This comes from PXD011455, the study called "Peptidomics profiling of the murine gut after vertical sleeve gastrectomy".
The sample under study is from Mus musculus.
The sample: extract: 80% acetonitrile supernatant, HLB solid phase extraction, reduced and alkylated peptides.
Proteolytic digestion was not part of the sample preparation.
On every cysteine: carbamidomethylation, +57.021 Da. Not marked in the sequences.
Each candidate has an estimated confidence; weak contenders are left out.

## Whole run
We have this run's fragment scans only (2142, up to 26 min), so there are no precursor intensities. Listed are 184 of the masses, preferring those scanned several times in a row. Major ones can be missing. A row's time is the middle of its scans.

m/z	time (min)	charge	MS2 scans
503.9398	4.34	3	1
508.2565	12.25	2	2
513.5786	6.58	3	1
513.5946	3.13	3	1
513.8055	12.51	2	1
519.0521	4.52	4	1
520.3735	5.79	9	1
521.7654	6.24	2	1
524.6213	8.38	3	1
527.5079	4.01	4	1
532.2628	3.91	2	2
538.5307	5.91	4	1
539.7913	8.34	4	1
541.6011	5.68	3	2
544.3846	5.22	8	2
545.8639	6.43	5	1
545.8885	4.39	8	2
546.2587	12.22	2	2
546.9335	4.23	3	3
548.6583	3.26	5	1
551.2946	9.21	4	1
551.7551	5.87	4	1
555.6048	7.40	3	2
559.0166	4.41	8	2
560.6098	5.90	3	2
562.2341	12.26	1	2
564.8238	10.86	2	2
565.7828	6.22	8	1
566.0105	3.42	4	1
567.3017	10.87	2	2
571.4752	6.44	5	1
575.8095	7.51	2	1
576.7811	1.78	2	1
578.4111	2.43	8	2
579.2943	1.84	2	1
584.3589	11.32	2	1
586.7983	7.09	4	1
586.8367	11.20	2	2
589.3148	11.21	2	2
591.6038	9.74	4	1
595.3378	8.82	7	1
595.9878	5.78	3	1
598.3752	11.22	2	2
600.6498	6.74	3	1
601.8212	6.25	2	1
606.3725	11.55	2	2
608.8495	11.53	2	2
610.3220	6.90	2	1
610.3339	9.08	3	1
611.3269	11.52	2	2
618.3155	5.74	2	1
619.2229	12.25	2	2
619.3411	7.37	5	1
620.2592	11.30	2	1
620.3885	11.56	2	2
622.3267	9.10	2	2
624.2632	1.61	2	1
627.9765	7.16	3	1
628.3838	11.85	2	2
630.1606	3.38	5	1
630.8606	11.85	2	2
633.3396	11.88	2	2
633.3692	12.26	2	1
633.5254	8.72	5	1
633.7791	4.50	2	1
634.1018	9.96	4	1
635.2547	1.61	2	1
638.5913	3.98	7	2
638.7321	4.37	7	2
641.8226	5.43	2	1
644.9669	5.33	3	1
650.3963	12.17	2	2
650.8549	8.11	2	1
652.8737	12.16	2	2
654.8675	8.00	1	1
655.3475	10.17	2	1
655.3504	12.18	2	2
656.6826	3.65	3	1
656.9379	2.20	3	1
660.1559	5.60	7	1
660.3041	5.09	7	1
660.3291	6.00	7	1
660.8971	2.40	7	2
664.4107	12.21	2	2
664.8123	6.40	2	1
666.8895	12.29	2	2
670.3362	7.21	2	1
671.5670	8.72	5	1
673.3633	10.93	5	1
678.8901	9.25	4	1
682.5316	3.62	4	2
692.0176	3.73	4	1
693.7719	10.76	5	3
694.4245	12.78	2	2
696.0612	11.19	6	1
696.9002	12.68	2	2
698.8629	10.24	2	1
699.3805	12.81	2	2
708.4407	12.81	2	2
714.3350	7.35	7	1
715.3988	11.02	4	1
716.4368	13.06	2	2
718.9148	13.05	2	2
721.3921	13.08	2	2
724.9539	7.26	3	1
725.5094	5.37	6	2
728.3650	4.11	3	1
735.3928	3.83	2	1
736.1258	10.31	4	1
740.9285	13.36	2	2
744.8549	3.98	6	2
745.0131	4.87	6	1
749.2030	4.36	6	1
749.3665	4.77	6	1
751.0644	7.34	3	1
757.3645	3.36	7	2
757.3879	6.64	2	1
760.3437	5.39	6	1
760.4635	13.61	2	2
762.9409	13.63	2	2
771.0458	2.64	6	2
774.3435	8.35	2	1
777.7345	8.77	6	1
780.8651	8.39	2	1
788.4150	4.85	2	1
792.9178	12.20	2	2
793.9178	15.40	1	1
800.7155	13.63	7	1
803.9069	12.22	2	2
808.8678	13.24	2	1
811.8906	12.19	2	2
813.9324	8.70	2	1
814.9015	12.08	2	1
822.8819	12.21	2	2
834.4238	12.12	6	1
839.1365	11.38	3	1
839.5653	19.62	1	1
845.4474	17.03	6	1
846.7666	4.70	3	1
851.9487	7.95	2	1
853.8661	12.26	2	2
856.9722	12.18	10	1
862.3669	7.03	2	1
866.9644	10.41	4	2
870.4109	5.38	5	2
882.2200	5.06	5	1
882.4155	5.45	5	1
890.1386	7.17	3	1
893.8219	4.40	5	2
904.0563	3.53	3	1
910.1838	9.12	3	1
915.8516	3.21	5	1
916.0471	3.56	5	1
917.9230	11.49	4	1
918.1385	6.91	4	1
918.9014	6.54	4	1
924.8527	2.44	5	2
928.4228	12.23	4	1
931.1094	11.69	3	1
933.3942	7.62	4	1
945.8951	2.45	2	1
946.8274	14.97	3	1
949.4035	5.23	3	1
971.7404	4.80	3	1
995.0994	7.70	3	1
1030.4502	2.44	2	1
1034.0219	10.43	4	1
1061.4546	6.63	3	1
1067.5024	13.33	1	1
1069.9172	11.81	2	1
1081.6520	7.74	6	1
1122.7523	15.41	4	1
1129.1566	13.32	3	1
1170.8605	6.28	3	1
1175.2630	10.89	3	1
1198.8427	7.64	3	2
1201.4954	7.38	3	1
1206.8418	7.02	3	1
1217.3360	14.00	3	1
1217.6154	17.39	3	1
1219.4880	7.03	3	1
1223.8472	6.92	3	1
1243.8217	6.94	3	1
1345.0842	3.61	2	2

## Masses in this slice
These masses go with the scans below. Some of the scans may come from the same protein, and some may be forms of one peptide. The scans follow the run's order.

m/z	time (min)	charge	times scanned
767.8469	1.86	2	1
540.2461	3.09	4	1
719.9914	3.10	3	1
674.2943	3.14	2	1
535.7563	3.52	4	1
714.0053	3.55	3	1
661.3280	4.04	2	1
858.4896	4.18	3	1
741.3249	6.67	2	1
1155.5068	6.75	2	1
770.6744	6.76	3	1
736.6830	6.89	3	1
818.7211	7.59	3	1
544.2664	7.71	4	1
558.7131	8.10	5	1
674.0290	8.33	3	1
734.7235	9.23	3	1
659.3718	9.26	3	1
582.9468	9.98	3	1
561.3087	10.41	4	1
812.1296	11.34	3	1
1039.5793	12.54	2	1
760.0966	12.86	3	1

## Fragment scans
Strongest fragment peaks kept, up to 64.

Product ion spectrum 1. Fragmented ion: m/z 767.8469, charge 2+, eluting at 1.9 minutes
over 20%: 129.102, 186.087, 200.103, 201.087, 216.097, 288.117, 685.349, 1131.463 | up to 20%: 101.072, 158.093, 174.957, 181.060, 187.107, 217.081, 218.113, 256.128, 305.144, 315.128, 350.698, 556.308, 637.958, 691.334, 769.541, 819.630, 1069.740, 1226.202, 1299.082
Peak assignments: 218.11 y(2) +QA, 305.14 y(3) +S, 186.09 b(2) +NA, 315.13 b(3) +E, 556.31 b(5) +KL, 685.35 b(6) +E, 200.10 y(2)-18, 201.09 y(2)-17, 288.12 y(3)-17, 158.09 a(2), 187.11 internal VS, 216.10 internal SQ, 217.08 internal ES, 101.07 Q immonium
Proposed peptides:
- NAEKLESEDDVSQA: confident
Protein: Myosin light chain kinase, smooth muscle (Mylk, Q6PDN3)

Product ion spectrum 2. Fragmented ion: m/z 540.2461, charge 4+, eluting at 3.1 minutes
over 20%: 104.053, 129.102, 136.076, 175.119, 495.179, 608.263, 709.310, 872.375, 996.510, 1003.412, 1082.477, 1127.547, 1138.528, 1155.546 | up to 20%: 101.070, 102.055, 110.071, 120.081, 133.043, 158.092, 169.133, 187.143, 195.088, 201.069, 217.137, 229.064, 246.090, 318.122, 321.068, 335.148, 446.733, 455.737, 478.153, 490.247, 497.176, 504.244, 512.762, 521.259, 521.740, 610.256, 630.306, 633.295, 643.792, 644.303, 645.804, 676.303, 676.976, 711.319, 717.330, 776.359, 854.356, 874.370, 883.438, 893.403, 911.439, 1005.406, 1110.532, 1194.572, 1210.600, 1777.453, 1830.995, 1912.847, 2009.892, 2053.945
Peak assignments: 175.12 y(1) +R, 335.15 y(2) +C, 495.18 y(3) +C, 608.26 y(4) +L, 709.31 y(5) +T, 872.38 y(6) +Y, 1003.41 y(7) +M, 676.30 y(16)^3, 246.09 b(2) +MN, 521.74 b(9)^2, 1155.55 b(10) +L, 643.79 b(11)^2 +M, 158.09 y(1)-17, 318.12 y(2)-17, 478.15 y(3)-17, 854.36 y(6)-18, 711.32 y(11)-17^2, 2009.89 y(16)-17, 229.06 b(2)-17, 1138.53 b(10)-17, 1127.55 a(10), 195.09 internal GH, 321.07 internal CC, 104.05 M immonium, 110.07 H immonium, 133.04 C(cam) immonium, 136.08 Y immonium
Proposed peptides:
- MNGTCRKGHLMYTLCCR: confident
Protein: Alpha-defensin 3 (Defa3, P28310) (or a close relative)

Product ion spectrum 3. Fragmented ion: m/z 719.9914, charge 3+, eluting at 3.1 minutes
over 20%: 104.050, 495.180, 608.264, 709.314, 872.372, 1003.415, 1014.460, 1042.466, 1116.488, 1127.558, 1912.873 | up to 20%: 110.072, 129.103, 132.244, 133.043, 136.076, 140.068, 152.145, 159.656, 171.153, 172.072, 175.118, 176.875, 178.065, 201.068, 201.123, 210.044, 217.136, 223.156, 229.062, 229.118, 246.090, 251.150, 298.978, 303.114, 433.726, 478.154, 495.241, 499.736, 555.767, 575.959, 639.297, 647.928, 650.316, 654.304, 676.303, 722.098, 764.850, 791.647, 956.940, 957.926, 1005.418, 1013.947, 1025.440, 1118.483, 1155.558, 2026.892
Same neutral mass as scan 2, in a different charge state and at about the same time. Shared peaks include that scan's b(2), b(10), y(1), y(3), y(4), y(5), y(6) and y(7).
Peak assignments: 175.12 y(1) +R, 495.18 y(3) +CC, 608.26 y(4) +L, 709.31 y(5) +T, 872.37 y(6) +Y, 1003.42 y(7) +M, 1116.49 y(8) +L, 1912.87 y(15), 956.94 y(15)^2, 2026.89 y(16) +N, 1013.95 y(16)^2, 246.09 b(2) +MN, 303.11 b(3) +G, 1042.47 b(9), 1155.56 b(10) +L, 478.15 y(3)-17, 229.06 b(2)-17, 1025.44 b(9)-17, 1127.56 a(10), 172.07 internal NG, 223.16 internal HL-28, 251.15 internal HL, 104.05 M immonium, 110.07 H immonium, 133.04 C(cam) immonium, 136.08 Y immonium
Proposed peptides:
- MNGTCRKGHLMYTLCCR: confident
Protein: Alpha-defensin 3 (Defa3, P28310) (or a close relative)

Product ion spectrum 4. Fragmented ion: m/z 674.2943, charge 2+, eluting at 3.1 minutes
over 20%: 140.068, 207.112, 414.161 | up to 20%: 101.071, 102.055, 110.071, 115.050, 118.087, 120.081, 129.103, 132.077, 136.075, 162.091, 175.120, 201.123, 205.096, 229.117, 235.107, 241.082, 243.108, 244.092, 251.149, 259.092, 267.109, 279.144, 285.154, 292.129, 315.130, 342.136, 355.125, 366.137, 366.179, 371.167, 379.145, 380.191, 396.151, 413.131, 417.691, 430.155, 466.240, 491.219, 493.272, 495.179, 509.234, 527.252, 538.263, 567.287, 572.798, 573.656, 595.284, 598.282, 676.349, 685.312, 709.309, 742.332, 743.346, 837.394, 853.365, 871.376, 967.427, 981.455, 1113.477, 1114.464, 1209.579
Peak assignments: 414.16 y(3) +HEE, 598.28 y(5) +AL, 685.31 y(6) +S, 742.33 y(7) +G, 871.38 y(8) +E, 1113.48 y(11) +GGQ, 235.11 b(2) +SF, 292.13 b(3) +G, 259.09 y(2)-18, 396.15 y(3)-18, 509.23 y(4)-18, 853.37 y(8)-18, 491.22 y(9)-18^2, 207.11 a(2), 115.05 internal GG, 205.10 internal FG, 243.11 internal GGQ, 251.15 internal LH, 267.11 internal HE, 315.13 internal GQE, 380.19 internal LHE, 101.07 Q immonium, 102.06 E immonium, 110.07 H immonium, 120.08 F immonium
Proposed peptides:
- SFGGQEGSALHEE: confident
Protein: Alpha-defensin 5 (Defa5, P28312)

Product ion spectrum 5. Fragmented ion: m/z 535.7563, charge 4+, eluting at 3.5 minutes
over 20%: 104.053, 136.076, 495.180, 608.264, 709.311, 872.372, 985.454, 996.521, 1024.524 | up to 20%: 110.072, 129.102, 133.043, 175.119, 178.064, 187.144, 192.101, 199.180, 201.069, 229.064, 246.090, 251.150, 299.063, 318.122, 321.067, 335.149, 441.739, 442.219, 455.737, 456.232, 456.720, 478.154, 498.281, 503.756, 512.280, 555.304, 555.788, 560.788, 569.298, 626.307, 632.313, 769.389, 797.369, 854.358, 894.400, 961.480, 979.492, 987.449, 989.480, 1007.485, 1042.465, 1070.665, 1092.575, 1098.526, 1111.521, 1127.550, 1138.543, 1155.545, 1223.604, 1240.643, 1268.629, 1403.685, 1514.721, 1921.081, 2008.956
Peak assignments: 175.12 y(1) +R, 335.15 y(2) +C, 495.18 y(3) +C, 608.26 y(4) +L, 709.31 y(5) +T, 872.37 y(6) +Y, 985.45 y(7) +I, 632.31 y(15)^3, 2008.96 y(16) +N, 246.09 b(2) +MN, 1042.47 b(9), 1155.55 b(10) +L, 1268.63 b(11) +I, 318.12 y(2)-17, 478.15 y(3)-17, 854.36 y(6)-18, 1403.69 y(11)-17, 229.06 b(2)-17, 626.31 b(11)-17^2, 1514.72 b(13)-18, 1127.55 a(10), 1240.64 a(11), 251.15 internal HL, 321.07 internal CC, 104.05 M immonium, 110.07 H immonium, 133.04 C(cam) immonium, 136.08 Y immonium
Proposed peptides:
- MNGTCRKGHLIYTLCCR: fairly confident
- MNGTCRKGHLLYTLCCR: doubtful
Protein: Alpha-defensin 23 (Defa23, Q5G866) (or a close relative)

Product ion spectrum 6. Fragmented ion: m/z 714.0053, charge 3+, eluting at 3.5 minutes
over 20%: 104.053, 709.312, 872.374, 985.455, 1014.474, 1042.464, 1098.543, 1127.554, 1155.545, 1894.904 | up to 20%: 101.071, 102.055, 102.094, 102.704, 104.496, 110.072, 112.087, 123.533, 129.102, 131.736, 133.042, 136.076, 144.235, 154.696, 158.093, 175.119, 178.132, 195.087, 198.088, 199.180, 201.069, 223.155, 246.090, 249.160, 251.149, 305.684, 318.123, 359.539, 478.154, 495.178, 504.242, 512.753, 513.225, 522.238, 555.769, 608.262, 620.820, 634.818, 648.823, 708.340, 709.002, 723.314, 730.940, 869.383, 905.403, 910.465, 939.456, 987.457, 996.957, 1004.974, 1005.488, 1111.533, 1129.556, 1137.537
Same neutral mass as scan 5, at another charge and at about the same time. Shared peaks include scan 5's b(9), b(10), y(1), y(3), y(4), y(5), y(6) and y(7).
Peak assignments: 175.12 y(1) +R, 495.18 y(3) +CC, 608.26 y(4) +L, 709.31 y(5) +T, 872.37 y(6) +Y, 985.46 y(7) +I, 1098.54 y(8) +L, 1894.90 y(15), 1004.97 y(16)^2 +N, 246.09 b(2) +MN, 905.40 b(8), 1042.46 b(9) +H, 1155.55 b(10) +L, 634.82 b(11)^2 +I, 158.09 y(1)-17, 318.12 y(2)-17, 478.15 y(3)-17, 513.23 b(9)-17^2, 1137.54 b(10)-18, 1014.47 a(9), 1127.55 a(10), 195.09 internal GH, 223.16 internal HL-28, 251.15 internal HL, 104.05 M immonium, 110.07 H immonium, 112.09 R-17 immonium, 133.04 C(cam) immonium, 136.08 Y immonium
Proposed peptides:
- MNGTCRKGHLIYTLCCR: fairly confident
- MNGTCRKGHLLYTLCCR: doubtful
Protein: Alpha-defensin 23 (Defa23, Q5G866) (or a close relative)

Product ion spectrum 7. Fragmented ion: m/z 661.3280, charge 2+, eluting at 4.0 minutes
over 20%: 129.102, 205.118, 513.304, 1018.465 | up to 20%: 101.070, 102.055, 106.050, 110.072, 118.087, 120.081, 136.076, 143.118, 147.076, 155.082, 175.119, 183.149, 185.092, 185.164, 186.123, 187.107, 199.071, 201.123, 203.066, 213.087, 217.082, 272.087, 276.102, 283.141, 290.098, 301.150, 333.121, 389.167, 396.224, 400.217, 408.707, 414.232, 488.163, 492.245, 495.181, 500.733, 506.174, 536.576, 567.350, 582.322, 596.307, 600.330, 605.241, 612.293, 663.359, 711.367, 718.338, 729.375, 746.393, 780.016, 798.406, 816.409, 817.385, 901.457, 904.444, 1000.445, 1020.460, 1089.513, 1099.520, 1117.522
Peak assignments: 106.05 y(1) +S, 205.12 y(2) +V, 301.15 b(3) +DGK, 414.23 b(4) +L, 513.30 b(5) +V, 600.33 b(6) +S, 729.38 b(7) +E, 816.41 b(8) +S, 408.71 b(8)^2, 1018.47 b(10) +SD, 1117.52 b(11) +V, 187.11 y(2)-18, 283.14 b(3)-18, 396.22 b(4)-18, 582.32 b(6)-18, 711.37 b(7)-18, 798.41 b(8)-18, 1000.45 b(10)-18, 500.73 b(10)-18^2, 1099.52 b(11)-18, 186.12 internal GK, 199.07 internal SE-18, 203.07 internal SD, 217.08 internal SE, 272.09 internal SSD-18, 290.10 internal SSD, 389.17 internal SSDV, 102.06 E immonium
Proposed peptides:
- DGKLVSESSDVVS: confident
Protein: Keratin, type II cytoskeletal 8 (Krt8, P11679) (or a close relative)

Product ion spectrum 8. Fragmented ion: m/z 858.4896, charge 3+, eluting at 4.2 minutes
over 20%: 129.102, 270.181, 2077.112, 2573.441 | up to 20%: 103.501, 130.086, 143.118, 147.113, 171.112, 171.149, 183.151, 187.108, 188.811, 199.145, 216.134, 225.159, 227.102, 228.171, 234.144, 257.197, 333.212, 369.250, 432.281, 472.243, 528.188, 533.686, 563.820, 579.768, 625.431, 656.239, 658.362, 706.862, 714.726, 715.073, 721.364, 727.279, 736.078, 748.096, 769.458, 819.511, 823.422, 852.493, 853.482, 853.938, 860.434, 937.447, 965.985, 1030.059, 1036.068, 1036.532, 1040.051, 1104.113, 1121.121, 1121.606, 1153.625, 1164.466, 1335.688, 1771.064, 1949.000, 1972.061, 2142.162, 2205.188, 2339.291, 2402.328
Peak assignments: 147.11 y(1) +K, 234.14 y(2) +S, 333.21 y(3) +V, 432.28 y(4) +V, 721.36 y(7) +SSD, 937.45 y(9) +SE, 853.94 y(16)^2, 1949.00 y(18) +IE, 2077.11 y(19) +K, 2205.19 y(20) +K, 171.11 b(2) +AV, 270.18 b(3) +V, 369.25 b(4) +V, 625.43 b(6) +KK, 2142.16 b(20), 1121.12 b(21)^2 +V, 129.10 y(1)-18, 130.09 y(1)-17, 216.13 y(2)-18, 1030.06 y(19)-18^2, 143.12 a(2), 852.49 precursor-18^3, 2573.44 precursor, 171.15 internal VV-28, 187.11 internal VS, 199.15 internal VV, 228.17 internal VK, 257.20 internal KK
Proposed peptides:
- AVVVKKIETRDGKLVSESSDVVSK: confident
Protein: Keratin, type II cytoskeletal 8 (Krt8, P11679) (or a close relative)

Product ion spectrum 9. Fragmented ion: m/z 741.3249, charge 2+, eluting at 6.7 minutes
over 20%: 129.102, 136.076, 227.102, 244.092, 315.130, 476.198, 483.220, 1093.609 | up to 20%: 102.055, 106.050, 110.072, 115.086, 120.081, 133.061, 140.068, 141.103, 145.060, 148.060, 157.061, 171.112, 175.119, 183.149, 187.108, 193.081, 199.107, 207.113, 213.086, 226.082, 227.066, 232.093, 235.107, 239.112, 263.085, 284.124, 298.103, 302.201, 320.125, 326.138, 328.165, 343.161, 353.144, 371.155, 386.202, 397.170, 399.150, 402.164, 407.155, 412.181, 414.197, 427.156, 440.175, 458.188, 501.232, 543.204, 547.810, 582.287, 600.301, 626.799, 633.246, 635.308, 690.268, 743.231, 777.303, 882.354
Peak assignments: 106.05 y(1) +S, 193.08 y(2) +S, 476.20 y(5) +PEG, 882.35 y(9), 244.09 b(2) +DQ, 315.13 b(3) +A, 414.20 b(4) +V, 501.23 b(5) +S, 600.30 b(6) +V, 232.09 y(3)-18, 458.19 y(5)-18, 777.30 y(8)-18, 226.08 b(2)-18, 227.07 b(2)-17, 298.10 b(3)-17, 397.17 b(4)-17, 483.22 b(5)-18, 582.29 b(6)-18, 386.20 a(4), 145.06 internal GS, 171.11 internal AV, 187.11 internal VS, 199.11 internal PE-28, 207.11 internal SF-28, 213.09 internal DP, 227.10 internal PE, 235.11 internal SF, 284.12 internal PEG, 320.13 internal FGD, 371.16 internal PEGS, 399.15 internal GDPE, 407.16 internal SFGD, 102.06 E immonium, 120.08 F immonium
Proposed peptides:
- DQAVSVSFGDPEGSS: confident
Protein: Alpha-defensin 3 (Defa3, P28310) (or a close relative)

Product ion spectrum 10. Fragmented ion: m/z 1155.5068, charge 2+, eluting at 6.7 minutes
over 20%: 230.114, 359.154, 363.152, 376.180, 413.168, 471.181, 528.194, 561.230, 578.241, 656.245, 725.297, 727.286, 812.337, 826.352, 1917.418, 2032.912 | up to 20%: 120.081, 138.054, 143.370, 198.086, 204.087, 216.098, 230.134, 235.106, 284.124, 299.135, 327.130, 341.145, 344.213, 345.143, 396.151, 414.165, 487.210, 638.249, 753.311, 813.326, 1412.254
Peak assignments: 363.15 y(4), 578.24 y(7) +GGT, 725.30 y(8) +F, 812.34 y(9) +S, 230.11 b(2) +TQ, 359.15 b(3) +E, 487.21 b(4) +Q, 216.10 y(3)-18, 345.14 y(4)-18, 341.15 b(3)-18, 753.31 b(7)-17, 284.12 internal PGE, 413.17 internal PGEE, 528.19 internal PGEED, 656.25 internal PGEEDQ, 120.08 F immonium
Proposed peptides:
- TQEQPGEEDQAVSVSFGGTEGSA: fairly confident
Protein: Defensin, alpha, 42 (Defa42, D3YX03)

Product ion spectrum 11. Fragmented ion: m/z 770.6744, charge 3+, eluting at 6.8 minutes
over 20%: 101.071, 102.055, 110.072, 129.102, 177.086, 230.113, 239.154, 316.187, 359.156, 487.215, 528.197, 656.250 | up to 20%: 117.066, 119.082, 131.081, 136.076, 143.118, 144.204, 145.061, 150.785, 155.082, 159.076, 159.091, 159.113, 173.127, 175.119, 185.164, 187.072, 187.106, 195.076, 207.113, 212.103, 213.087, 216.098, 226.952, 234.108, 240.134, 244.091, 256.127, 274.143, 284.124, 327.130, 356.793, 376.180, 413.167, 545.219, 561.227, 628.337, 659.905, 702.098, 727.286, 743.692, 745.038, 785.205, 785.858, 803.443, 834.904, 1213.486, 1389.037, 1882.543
The same neutral mass as scan 10, at another charge and at about the same time. Recurring here: scan 10's b(2), b(3) and b(4).
Peak assignments: 177.09 y(2) +SA, 234.11 y(3) +G, 230.11 b(2) +TQ, 359.16 b(3) +E, 487.22 b(4) +Q, 1213.49 b(11), 159.08 y(2)-18, 216.10 y(3)-18, 212.10 b(2)-18, 213.09 b(2)-17, 284.12 internal PGE, 413.17 internal PGEE, 656.25 internal PGEEDQ, 101.07 Q immonium, 102.06 E immonium
Proposed peptides:
- TQEQPGEEDQAVSVSFGGTEGSA: fairly confident
Protein: Defensin, alpha, 42 (Defa42, D3YX03)

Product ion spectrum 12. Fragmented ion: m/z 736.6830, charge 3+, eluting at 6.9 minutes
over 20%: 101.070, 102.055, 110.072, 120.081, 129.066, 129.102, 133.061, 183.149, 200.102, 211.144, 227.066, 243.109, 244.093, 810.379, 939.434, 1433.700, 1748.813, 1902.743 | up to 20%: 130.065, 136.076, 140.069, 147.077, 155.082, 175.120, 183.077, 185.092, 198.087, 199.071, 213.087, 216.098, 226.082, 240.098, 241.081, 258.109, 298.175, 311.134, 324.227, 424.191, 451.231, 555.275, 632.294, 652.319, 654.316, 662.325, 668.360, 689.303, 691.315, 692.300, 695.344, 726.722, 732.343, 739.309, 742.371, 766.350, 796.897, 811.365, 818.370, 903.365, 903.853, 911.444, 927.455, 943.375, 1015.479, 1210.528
Peak assignments: 133.06 y(1) +N, 211.14 b(2) +LP, 324.23 b(3) +L, 668.36 b(6) +SQE, 911.44 b(9) +AGD, 1433.70 b(14), 1748.81 b(16) +WE, 243.11 y(2)-18, 244.09 y(2)-17, 183.15 a(2), 240.10 internal EAG-18, 258.11 internal EAG, 298.18 internal PLS, 424.19 internal SAHQ, 555.28 internal PLSQE, 101.07 Q immonium, 102.06 E immonium, 110.07 H immonium
Proposed peptides:
- LPLSQEAGDVSAHQWEQAQN: fairly confident
Protein: Matrilysin (Mmp7, Q10738)

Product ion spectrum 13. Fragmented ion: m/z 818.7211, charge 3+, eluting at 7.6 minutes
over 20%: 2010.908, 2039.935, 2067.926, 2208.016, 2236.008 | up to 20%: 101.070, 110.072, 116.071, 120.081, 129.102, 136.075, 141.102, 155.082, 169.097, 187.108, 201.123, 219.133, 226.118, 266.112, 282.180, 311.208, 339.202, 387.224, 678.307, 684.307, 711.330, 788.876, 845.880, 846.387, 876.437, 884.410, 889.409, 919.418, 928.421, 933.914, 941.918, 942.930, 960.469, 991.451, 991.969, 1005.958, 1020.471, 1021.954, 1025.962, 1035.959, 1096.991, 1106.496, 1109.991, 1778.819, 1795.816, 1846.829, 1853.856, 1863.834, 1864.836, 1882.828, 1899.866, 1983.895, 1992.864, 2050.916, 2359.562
Peak assignments: 219.13 y(2) +LS, 387.22 y(4) +PA, 711.33 b(11)^2, 1795.82 b(15), 1882.83 b(16) +S, 941.92 b(16)^2, 2010.91 b(17) +Q, 1005.96 b(17)^2, 2067.93 b(18) +G, 2236.01 b(20) +PA, 201.12 y(2)-18, 845.88 b(14)-18^2, 846.39 b(14)-17^2, 889.41 b(15)-18^2, 1864.84 b(16)-18, 2050.92 b(18)-17, 1025.96 b(18)-17^2, 1109.99 b(20)-17^2, 2039.94 a(18), 2208.02 a(20), 141.10 internal PA-28, 155.08 internal GP, 169.10 internal PA, 226.12 internal GPA, 282.18 internal PAL, 339.20 internal GPAL, 101.07 Q immonium, 110.07 H immonium, 120.08 F immonium
Proposed peptides:
- (+42.01)-MDFSRQSFHRSLSSSSQGPALS: fairly confident
Protein: Keratin, type I cytoskeletal 20 (Krt20, Q9D312) (or a close relative)

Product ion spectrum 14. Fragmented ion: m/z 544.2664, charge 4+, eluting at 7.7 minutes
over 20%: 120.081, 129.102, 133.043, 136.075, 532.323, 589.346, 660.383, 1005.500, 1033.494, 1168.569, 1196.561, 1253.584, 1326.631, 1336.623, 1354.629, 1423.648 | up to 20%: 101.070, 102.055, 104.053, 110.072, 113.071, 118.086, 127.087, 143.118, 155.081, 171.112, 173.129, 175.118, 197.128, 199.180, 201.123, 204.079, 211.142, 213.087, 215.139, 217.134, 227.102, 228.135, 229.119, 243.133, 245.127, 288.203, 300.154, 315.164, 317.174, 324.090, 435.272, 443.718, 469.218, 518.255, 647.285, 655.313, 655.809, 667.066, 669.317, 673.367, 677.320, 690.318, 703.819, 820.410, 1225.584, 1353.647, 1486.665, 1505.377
Peak assignments: 175.12 y(1) +R, 288.20 y(2) +L, 435.27 y(3) +F, 532.32 y(4) +P, 589.35 y(5) +G, 660.38 y(6) +A, 820.41 y(7) +C, 443.72 b(7)^2, 1033.49 b(8) +F, 1196.56 b(9) +Y, 1253.58 b(10) +G, 1354.63 b(11) +T, 1336.62 b(11)-18, 1005.50 a(8), 1168.57 a(9), 1225.58 a(10), 1326.63 a(11), 127.09 internal GP-28, 155.08 internal GP, 215.14 internal EL-28, 217.13 internal PF-28, 243.13 internal EL, 245.13 internal PF, 300.15 internal GEL, 102.06 E immonium, 120.08 F immonium, 133.04 C(cam) immonium, 136.08 Y immonium
Proposed peptides:
- RCNRGELFYGTCAGPFLR: confident
Protein: Alpha-defensin 21 (Defa21, Q8C1P2) (or a close relative)

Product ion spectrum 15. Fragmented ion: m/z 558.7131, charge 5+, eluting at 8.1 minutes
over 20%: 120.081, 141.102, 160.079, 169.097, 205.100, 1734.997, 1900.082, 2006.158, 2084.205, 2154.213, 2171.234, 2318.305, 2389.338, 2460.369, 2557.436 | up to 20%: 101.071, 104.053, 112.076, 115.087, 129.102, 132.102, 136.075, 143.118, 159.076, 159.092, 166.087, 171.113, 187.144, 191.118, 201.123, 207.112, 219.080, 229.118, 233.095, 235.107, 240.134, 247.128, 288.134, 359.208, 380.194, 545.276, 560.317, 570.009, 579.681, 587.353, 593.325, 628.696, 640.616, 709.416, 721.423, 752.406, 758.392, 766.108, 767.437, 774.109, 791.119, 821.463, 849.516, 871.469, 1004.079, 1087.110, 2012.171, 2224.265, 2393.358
Peak assignments: 166.09 y(1) +F, 593.33 y(5), 721.42 y(6) +K, 849.52 y(7) +K, 1900.08 y(15), 2084.21 y(17) +AL, 2171.23 y(18) +S, 2318.31 y(19) +F, 2389.34 y(20) +A, 2460.37 y(21) +A, 2557.44 y(22) +P, 233.10 b(2) +MT, 2154.21 y(18)-17, 205.10 a(2), 141.10 internal PA-28, 143.12 internal GL-28, 159.08 internal SA, 169.10 internal PA, 171.11 internal GL, 207.11 internal FS-28, 235.11 internal FS, 240.13 internal PAA, 101.07 Q immonium, 104.05 M immonium, 120.08 F immonium, 159.09 W immonium
Proposed peptides:
- MTPAAFSALPRWKQQNIKKEKGLF: fairly confident
Protein: Villin-1 (Vil1, Q62468)

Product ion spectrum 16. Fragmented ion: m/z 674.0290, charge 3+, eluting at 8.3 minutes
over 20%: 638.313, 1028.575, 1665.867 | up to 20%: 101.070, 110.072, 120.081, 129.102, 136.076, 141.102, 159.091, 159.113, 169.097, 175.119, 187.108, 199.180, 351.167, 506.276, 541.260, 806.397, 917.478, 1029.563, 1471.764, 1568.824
Peak assignments: 175.12 y(1) +R, 1028.58 y(8), 1471.76 y(12), 1568.82 y(13) +P, 1665.87 y(14) +P, 917.48 y(16)^2 +PA, 187.11 b(2) +SV, 506.28 y(8)-17^2, 169.10 b(2)-18, 159.11 a(2), 541.26 internal PSQLD, 638.31 internal PPSQLD, 101.07 Q immonium
Proposed peptides:
- SVPAPPSQLDPRQVEMIR: fairly confident
Protein: Protein phosphatase 1 regulatory subunit 1B (Ppp1r1b, Q60829)

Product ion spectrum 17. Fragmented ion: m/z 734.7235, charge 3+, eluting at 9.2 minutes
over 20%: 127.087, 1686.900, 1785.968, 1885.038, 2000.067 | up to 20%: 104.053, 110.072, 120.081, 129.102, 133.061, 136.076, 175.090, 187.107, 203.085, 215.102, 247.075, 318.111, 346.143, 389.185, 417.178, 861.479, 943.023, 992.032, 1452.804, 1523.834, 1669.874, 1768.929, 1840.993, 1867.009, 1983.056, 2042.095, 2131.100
Peak assignments: 133.06 y(2) +GG, 1452.80 y(13), 1523.83 y(14) +A, 1686.90 y(15) +Y, 1785.97 y(16) +V, 1885.04 y(17) +V, 943.02 y(17)^2, 2000.07 y(18) +D, 2131.10 y(19) +M, 203.09 b(2) +AM, 318.11 b(3) +D, 417.18 b(4) +V, 1669.87 y(15)-17, 1768.93 y(16)-17, 992.03 y(18)-17^2, 175.09 a(2), 389.19 a(4), 187.11 internal DV-28, 215.10 internal DV, 247.08 internal MD, 346.14 internal MDV, 104.05 M immonium, 120.08 F immonium, 136.08 Y immonium
Proposed peptides:
- AMDVVYALKRQGRTLYGFGG: fairly confident
Protein: Histone H4 (H4c1, P62806)

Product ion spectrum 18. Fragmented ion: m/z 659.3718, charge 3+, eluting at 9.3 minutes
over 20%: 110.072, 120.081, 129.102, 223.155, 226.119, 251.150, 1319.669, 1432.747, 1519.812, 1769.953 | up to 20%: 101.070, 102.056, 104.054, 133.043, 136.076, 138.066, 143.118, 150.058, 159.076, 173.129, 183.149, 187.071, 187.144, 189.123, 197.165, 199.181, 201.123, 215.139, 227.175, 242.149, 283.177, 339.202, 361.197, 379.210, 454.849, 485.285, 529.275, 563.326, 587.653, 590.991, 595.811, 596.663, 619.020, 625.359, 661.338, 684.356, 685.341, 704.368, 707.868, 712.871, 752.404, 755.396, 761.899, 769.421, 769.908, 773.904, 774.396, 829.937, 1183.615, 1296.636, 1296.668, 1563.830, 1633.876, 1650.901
Peak assignments: 189.12 y(2) +LG, 251.15 b(2) +HL, 379.21 b(3) +Q, 563.33 b(5) +LA, 595.81 b(10)^2, 1319.67 b(11) +E, 1432.75 b(12) +L, 773.90 b(13)^2 +N, 361.20 b(3)-18, 707.87 b(12)-18^2, 1769.95 b(15)-18, 223.16 a(2), 199.18 internal LL-28, 227.18 internal LL, 242.15 internal LQ, 101.07 Q immonium, 102.06 E immonium, 110.07 H immonium
Proposed peptides:
- HLQLAIRNDEELNKLLG: confident
Protein: Histone H2A type 1-B (H2ac4, C0HKE1) (or a close relative)

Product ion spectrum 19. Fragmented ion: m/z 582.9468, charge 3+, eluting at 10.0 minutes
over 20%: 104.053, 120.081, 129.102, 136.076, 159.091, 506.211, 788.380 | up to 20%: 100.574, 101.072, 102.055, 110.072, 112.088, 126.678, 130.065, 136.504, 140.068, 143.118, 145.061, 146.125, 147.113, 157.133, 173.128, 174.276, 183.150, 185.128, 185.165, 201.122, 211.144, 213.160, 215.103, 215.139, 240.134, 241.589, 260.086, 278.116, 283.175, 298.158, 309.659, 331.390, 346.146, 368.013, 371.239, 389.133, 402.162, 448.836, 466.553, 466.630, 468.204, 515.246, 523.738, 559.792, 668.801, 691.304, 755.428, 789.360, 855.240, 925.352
Peak assignments: 278.12 y(2) +CV, 506.21 y(4) +PM, 788.38 y(7) +PGK, 145.06 b(2) +SG, 260.09 b(3) +D, 402.16 b(5) +AA, 515.25 b(6) +I, 283.18 internal PGK, 346.15 internal VDM, 389.13 internal PMC, 104.05 M immonium
Proposed peptides:
- SGDAAIVDMVPGKPMCV: fairly confident
Protein: Elongation factor 1-alpha 1 (Eef1a1, P10126)

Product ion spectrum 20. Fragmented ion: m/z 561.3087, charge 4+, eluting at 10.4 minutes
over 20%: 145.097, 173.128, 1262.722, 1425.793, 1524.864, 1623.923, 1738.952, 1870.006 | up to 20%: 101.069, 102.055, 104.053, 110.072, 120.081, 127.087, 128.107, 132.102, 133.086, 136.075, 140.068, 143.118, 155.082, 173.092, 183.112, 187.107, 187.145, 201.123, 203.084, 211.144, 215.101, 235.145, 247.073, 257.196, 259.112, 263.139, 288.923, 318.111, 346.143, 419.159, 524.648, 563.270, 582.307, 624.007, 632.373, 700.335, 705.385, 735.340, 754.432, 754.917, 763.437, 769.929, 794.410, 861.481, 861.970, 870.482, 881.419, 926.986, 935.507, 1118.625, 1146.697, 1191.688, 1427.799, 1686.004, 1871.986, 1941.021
Peak assignments: 794.41 y(7), 1191.69 y(10) +LKR, 1262.72 y(11) +A, 1425.79 y(12) +Y, 1524.86 y(13) +V, 1623.92 y(14) +V, 1738.95 y(15) +D, 1870.01 y(16) +M, 935.51 y(16)^2, 624.01 y(16)^3, 1941.02 y(17) +A, 201.12 b(2) +TV, 754.43 y(13)-17^2, 861.48 y(15)-17^2, 926.99 y(16)-17^2, 183.11 b(2)-18, 700.34 b(7)-18, 173.13 a(2), 145.10 internal TA-28, 155.08 internal TA-18, 173.09 internal TA, 187.11 internal DV-28, 203.08 internal AM, 215.10 internal DV, 235.15 internal VY-28, 247.07 internal MD, 263.14 internal VY, 318.11 internal AMD, 346.14 internal MDV, 419.16 internal TAMD, 101.07 Q immonium, 104.05 M immonium, 136.08 Y immonium
Proposed peptides:
- TVTAMDVVYALKRQGRTLYG: confident
Protein: Histone H4 (H4c1, P62806)

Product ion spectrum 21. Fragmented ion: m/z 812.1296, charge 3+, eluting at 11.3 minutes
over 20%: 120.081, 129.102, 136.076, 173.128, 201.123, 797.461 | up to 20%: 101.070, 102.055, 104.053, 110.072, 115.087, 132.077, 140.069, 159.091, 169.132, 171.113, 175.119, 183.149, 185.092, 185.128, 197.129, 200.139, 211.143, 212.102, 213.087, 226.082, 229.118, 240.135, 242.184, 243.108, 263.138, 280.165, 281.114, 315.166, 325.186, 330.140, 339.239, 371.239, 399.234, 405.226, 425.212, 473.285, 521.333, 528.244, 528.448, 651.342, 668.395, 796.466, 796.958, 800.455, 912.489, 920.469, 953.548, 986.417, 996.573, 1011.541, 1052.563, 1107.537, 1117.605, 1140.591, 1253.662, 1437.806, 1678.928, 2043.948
Peak assignments: 175.12 y(1) +R, 473.29 y(4) +QAV, 797.46 y(7) +PNI, 399.23 y(7)^2, 912.49 y(8) +D, 1011.54 y(9) +V, 1140.59 y(10) +E, 1253.66 y(11) +L, 796.47 y(14)^2 +PLK, 1678.93 y(15) +S, 996.57 y(18)^2 +SLL, 201.12 b(2) +TV, 315.17 b(3) +N, 425.21 b(4)-18, 173.13 a(2), 171.11 internal AV, 183.15 internal PL-28, 185.09 internal SP, 211.14 internal PL, 212.10 internal PN, 213.09 internal DP, 229.12 internal EV, 242.18 internal LK, 243.11 internal NQ, 325.19 internal PNI, 330.14 internal NQS, 339.24 internal PLK, 101.07 Q immonium, 102.06 E immonium
Proposed peptides:
- TVNQSLLSPLKLEVDPNIQAVR: confident
Protein: Keratin, type II cytoskeletal 8 (Krt8, P11679) (or a close relative)

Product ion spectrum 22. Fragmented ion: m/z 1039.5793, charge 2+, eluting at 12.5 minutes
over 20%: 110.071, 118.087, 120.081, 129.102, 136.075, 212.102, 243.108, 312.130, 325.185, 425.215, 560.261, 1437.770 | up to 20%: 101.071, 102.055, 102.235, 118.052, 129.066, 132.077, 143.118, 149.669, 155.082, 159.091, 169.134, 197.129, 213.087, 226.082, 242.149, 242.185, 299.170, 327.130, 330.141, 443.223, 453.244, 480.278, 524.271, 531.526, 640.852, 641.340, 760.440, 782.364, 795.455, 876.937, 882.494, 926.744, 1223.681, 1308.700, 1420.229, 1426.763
Peak assignments: 118.09 y(1) +V, 243.11 b(2) +NQ, 330.14 b(3) +S, 443.22 b(4) +L, 1223.68 b(11), 1437.77 b(13) +VD, 299.17 y(3)-18, 226.08 b(2)-17, 312.13 b(3)-18, 425.22 b(4)-18, 325.19 internal PNI, 327.13 internal DPN, 453.24 internal PNIQ, 101.07 Q immonium, 102.06 E immonium
Proposed peptides:
- NQSLLSPLKLEVDPNIQAV: fairly confident
Protein: Keratin, type II cytoskeletal 8 (Krt8, P11679) (or a close relative)

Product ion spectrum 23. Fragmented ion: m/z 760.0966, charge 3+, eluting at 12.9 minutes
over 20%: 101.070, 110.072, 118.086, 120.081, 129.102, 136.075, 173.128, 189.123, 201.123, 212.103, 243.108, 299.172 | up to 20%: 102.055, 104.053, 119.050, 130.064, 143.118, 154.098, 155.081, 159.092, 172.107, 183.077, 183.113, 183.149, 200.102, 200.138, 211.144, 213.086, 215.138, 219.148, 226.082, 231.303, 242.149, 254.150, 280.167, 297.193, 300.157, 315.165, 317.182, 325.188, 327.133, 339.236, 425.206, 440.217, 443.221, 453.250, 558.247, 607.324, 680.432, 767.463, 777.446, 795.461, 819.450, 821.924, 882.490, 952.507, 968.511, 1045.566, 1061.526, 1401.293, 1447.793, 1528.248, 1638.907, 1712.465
Relative to scan 21, the neutral mass is about 156.10 Da lighter. Shared peaks include scan 21's b(2) and b(3). Shifted by that mass: scan 21's y(4) to 317.18 (y(3) here).
Peak assignments: 118.09 y(1) +V, 189.12 y(2) +A, 317.18 y(3) +Q, 201.12 b(2) +TV, 315.17 b(3) +N, 443.22 b(4) +Q, 819.45 b(15)^2, 1045.57 b(19)^2, 299.17 y(3)-18, 300.16 y(3)-17, 183.11 b(2)-18, 425.21 b(4)-18, 173.13 a(2), 325.19 internal PNI, 339.24 internal PLK, 680.43 internal PLKLEV, 101.07 Q immonium, 102.06 E immonium
Proposed peptides:
- TVNQSLLSPLKLEVDPNIQAV: fairly confident
Protein: Keratin, type II cytoskeletal 8 (Krt8, P11679) (or a close relative)

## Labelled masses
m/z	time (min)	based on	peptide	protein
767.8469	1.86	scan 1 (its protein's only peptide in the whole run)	NAEKLESEDDVSQA	Mylk (rests on one peptide)
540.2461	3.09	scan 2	MNGTCRKGHLMYTLCCR	Defa3 (or a close relative)
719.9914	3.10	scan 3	MNGTCRKGHLMYTLCCR	Defa3 (or a close relative)
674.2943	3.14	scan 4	SFGGQEGSALHEE	Defa5
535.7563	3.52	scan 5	MNGTCRKGHLIYTLCCR	Defa23 (or a close relative)
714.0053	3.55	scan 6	MNGTCRKGHLIYTLCCR	Defa23 (or a close relative)
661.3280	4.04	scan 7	DGKLVSESSDVVS	Krt8 (or a close relative)
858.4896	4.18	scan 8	AVVVKKIETRDGKLVSESSDVVSK	Krt8 (or a close relative)
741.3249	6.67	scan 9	DQAVSVSFGDPEGSS	Defa3 (or a close relative)
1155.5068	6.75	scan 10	TQEQPGEEDQAVSVSFGGTEGSA	Defa42
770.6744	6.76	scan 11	TQEQPGEEDQAVSVSFGGTEGSA	Defa42
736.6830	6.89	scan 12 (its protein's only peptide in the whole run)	LPLSQEAGDVSAHQWEQAQN	Mmp7 (rests on one peptide)
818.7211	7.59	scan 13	(+42.01)-MDFSRQSFHRSLSSSSQGPALS	Krt20 (or a close relative)
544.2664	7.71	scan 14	RCNRGELFYGTCAGPFLR	Defa21 (or a close relative)
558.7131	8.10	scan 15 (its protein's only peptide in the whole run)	MTPAAFSALPRWKQQNIKKEKGLF	Vil1 (rests on one peptide)
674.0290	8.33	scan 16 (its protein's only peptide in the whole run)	SVPAPPSQLDPRQVEMIR	Ppp1r1b (rests on one peptide)
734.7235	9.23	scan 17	AMDVVYALKRQGRTLYGFGG	H4c1
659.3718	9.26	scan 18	HLQLAIRNDEELNKLLG	H2ac4 (or a close relative)
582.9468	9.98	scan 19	SGDAAIVDMVPGKPMCV	Eef1a1
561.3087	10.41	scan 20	TVTAMDVVYALKRQGRTLYG	H4c1
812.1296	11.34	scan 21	TVNQSLLSPLKLEVDPNIQAVR	Krt8 (or a close relative)
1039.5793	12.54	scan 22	NQSLLSPLKLEVDPNIQAV	Krt8 (or a close relative)
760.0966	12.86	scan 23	TVNQSLLSPLKLEVDPNIQAV	Krt8 (or a close relative)

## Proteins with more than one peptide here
- Scans 2, 3 and 9: 2 peptides of Alpha-defensin 3 (Defa3, P28310). These scans cover residues 39-53 and 77-93 of its 93 residues. Each could also come from a close relative.
- Scans 7, 8, 21, 22 and 23: 5 peptides of Keratin, type II cytoskeletal 8 (Krt8, P11679). These scans cover residues 73-94 and 467-490 of its 490 residues.
- Scans 17 and 20: 2 peptides of Histone H4 (H4c1, P62806). These scans cover residues 81-103 of its 103 residues.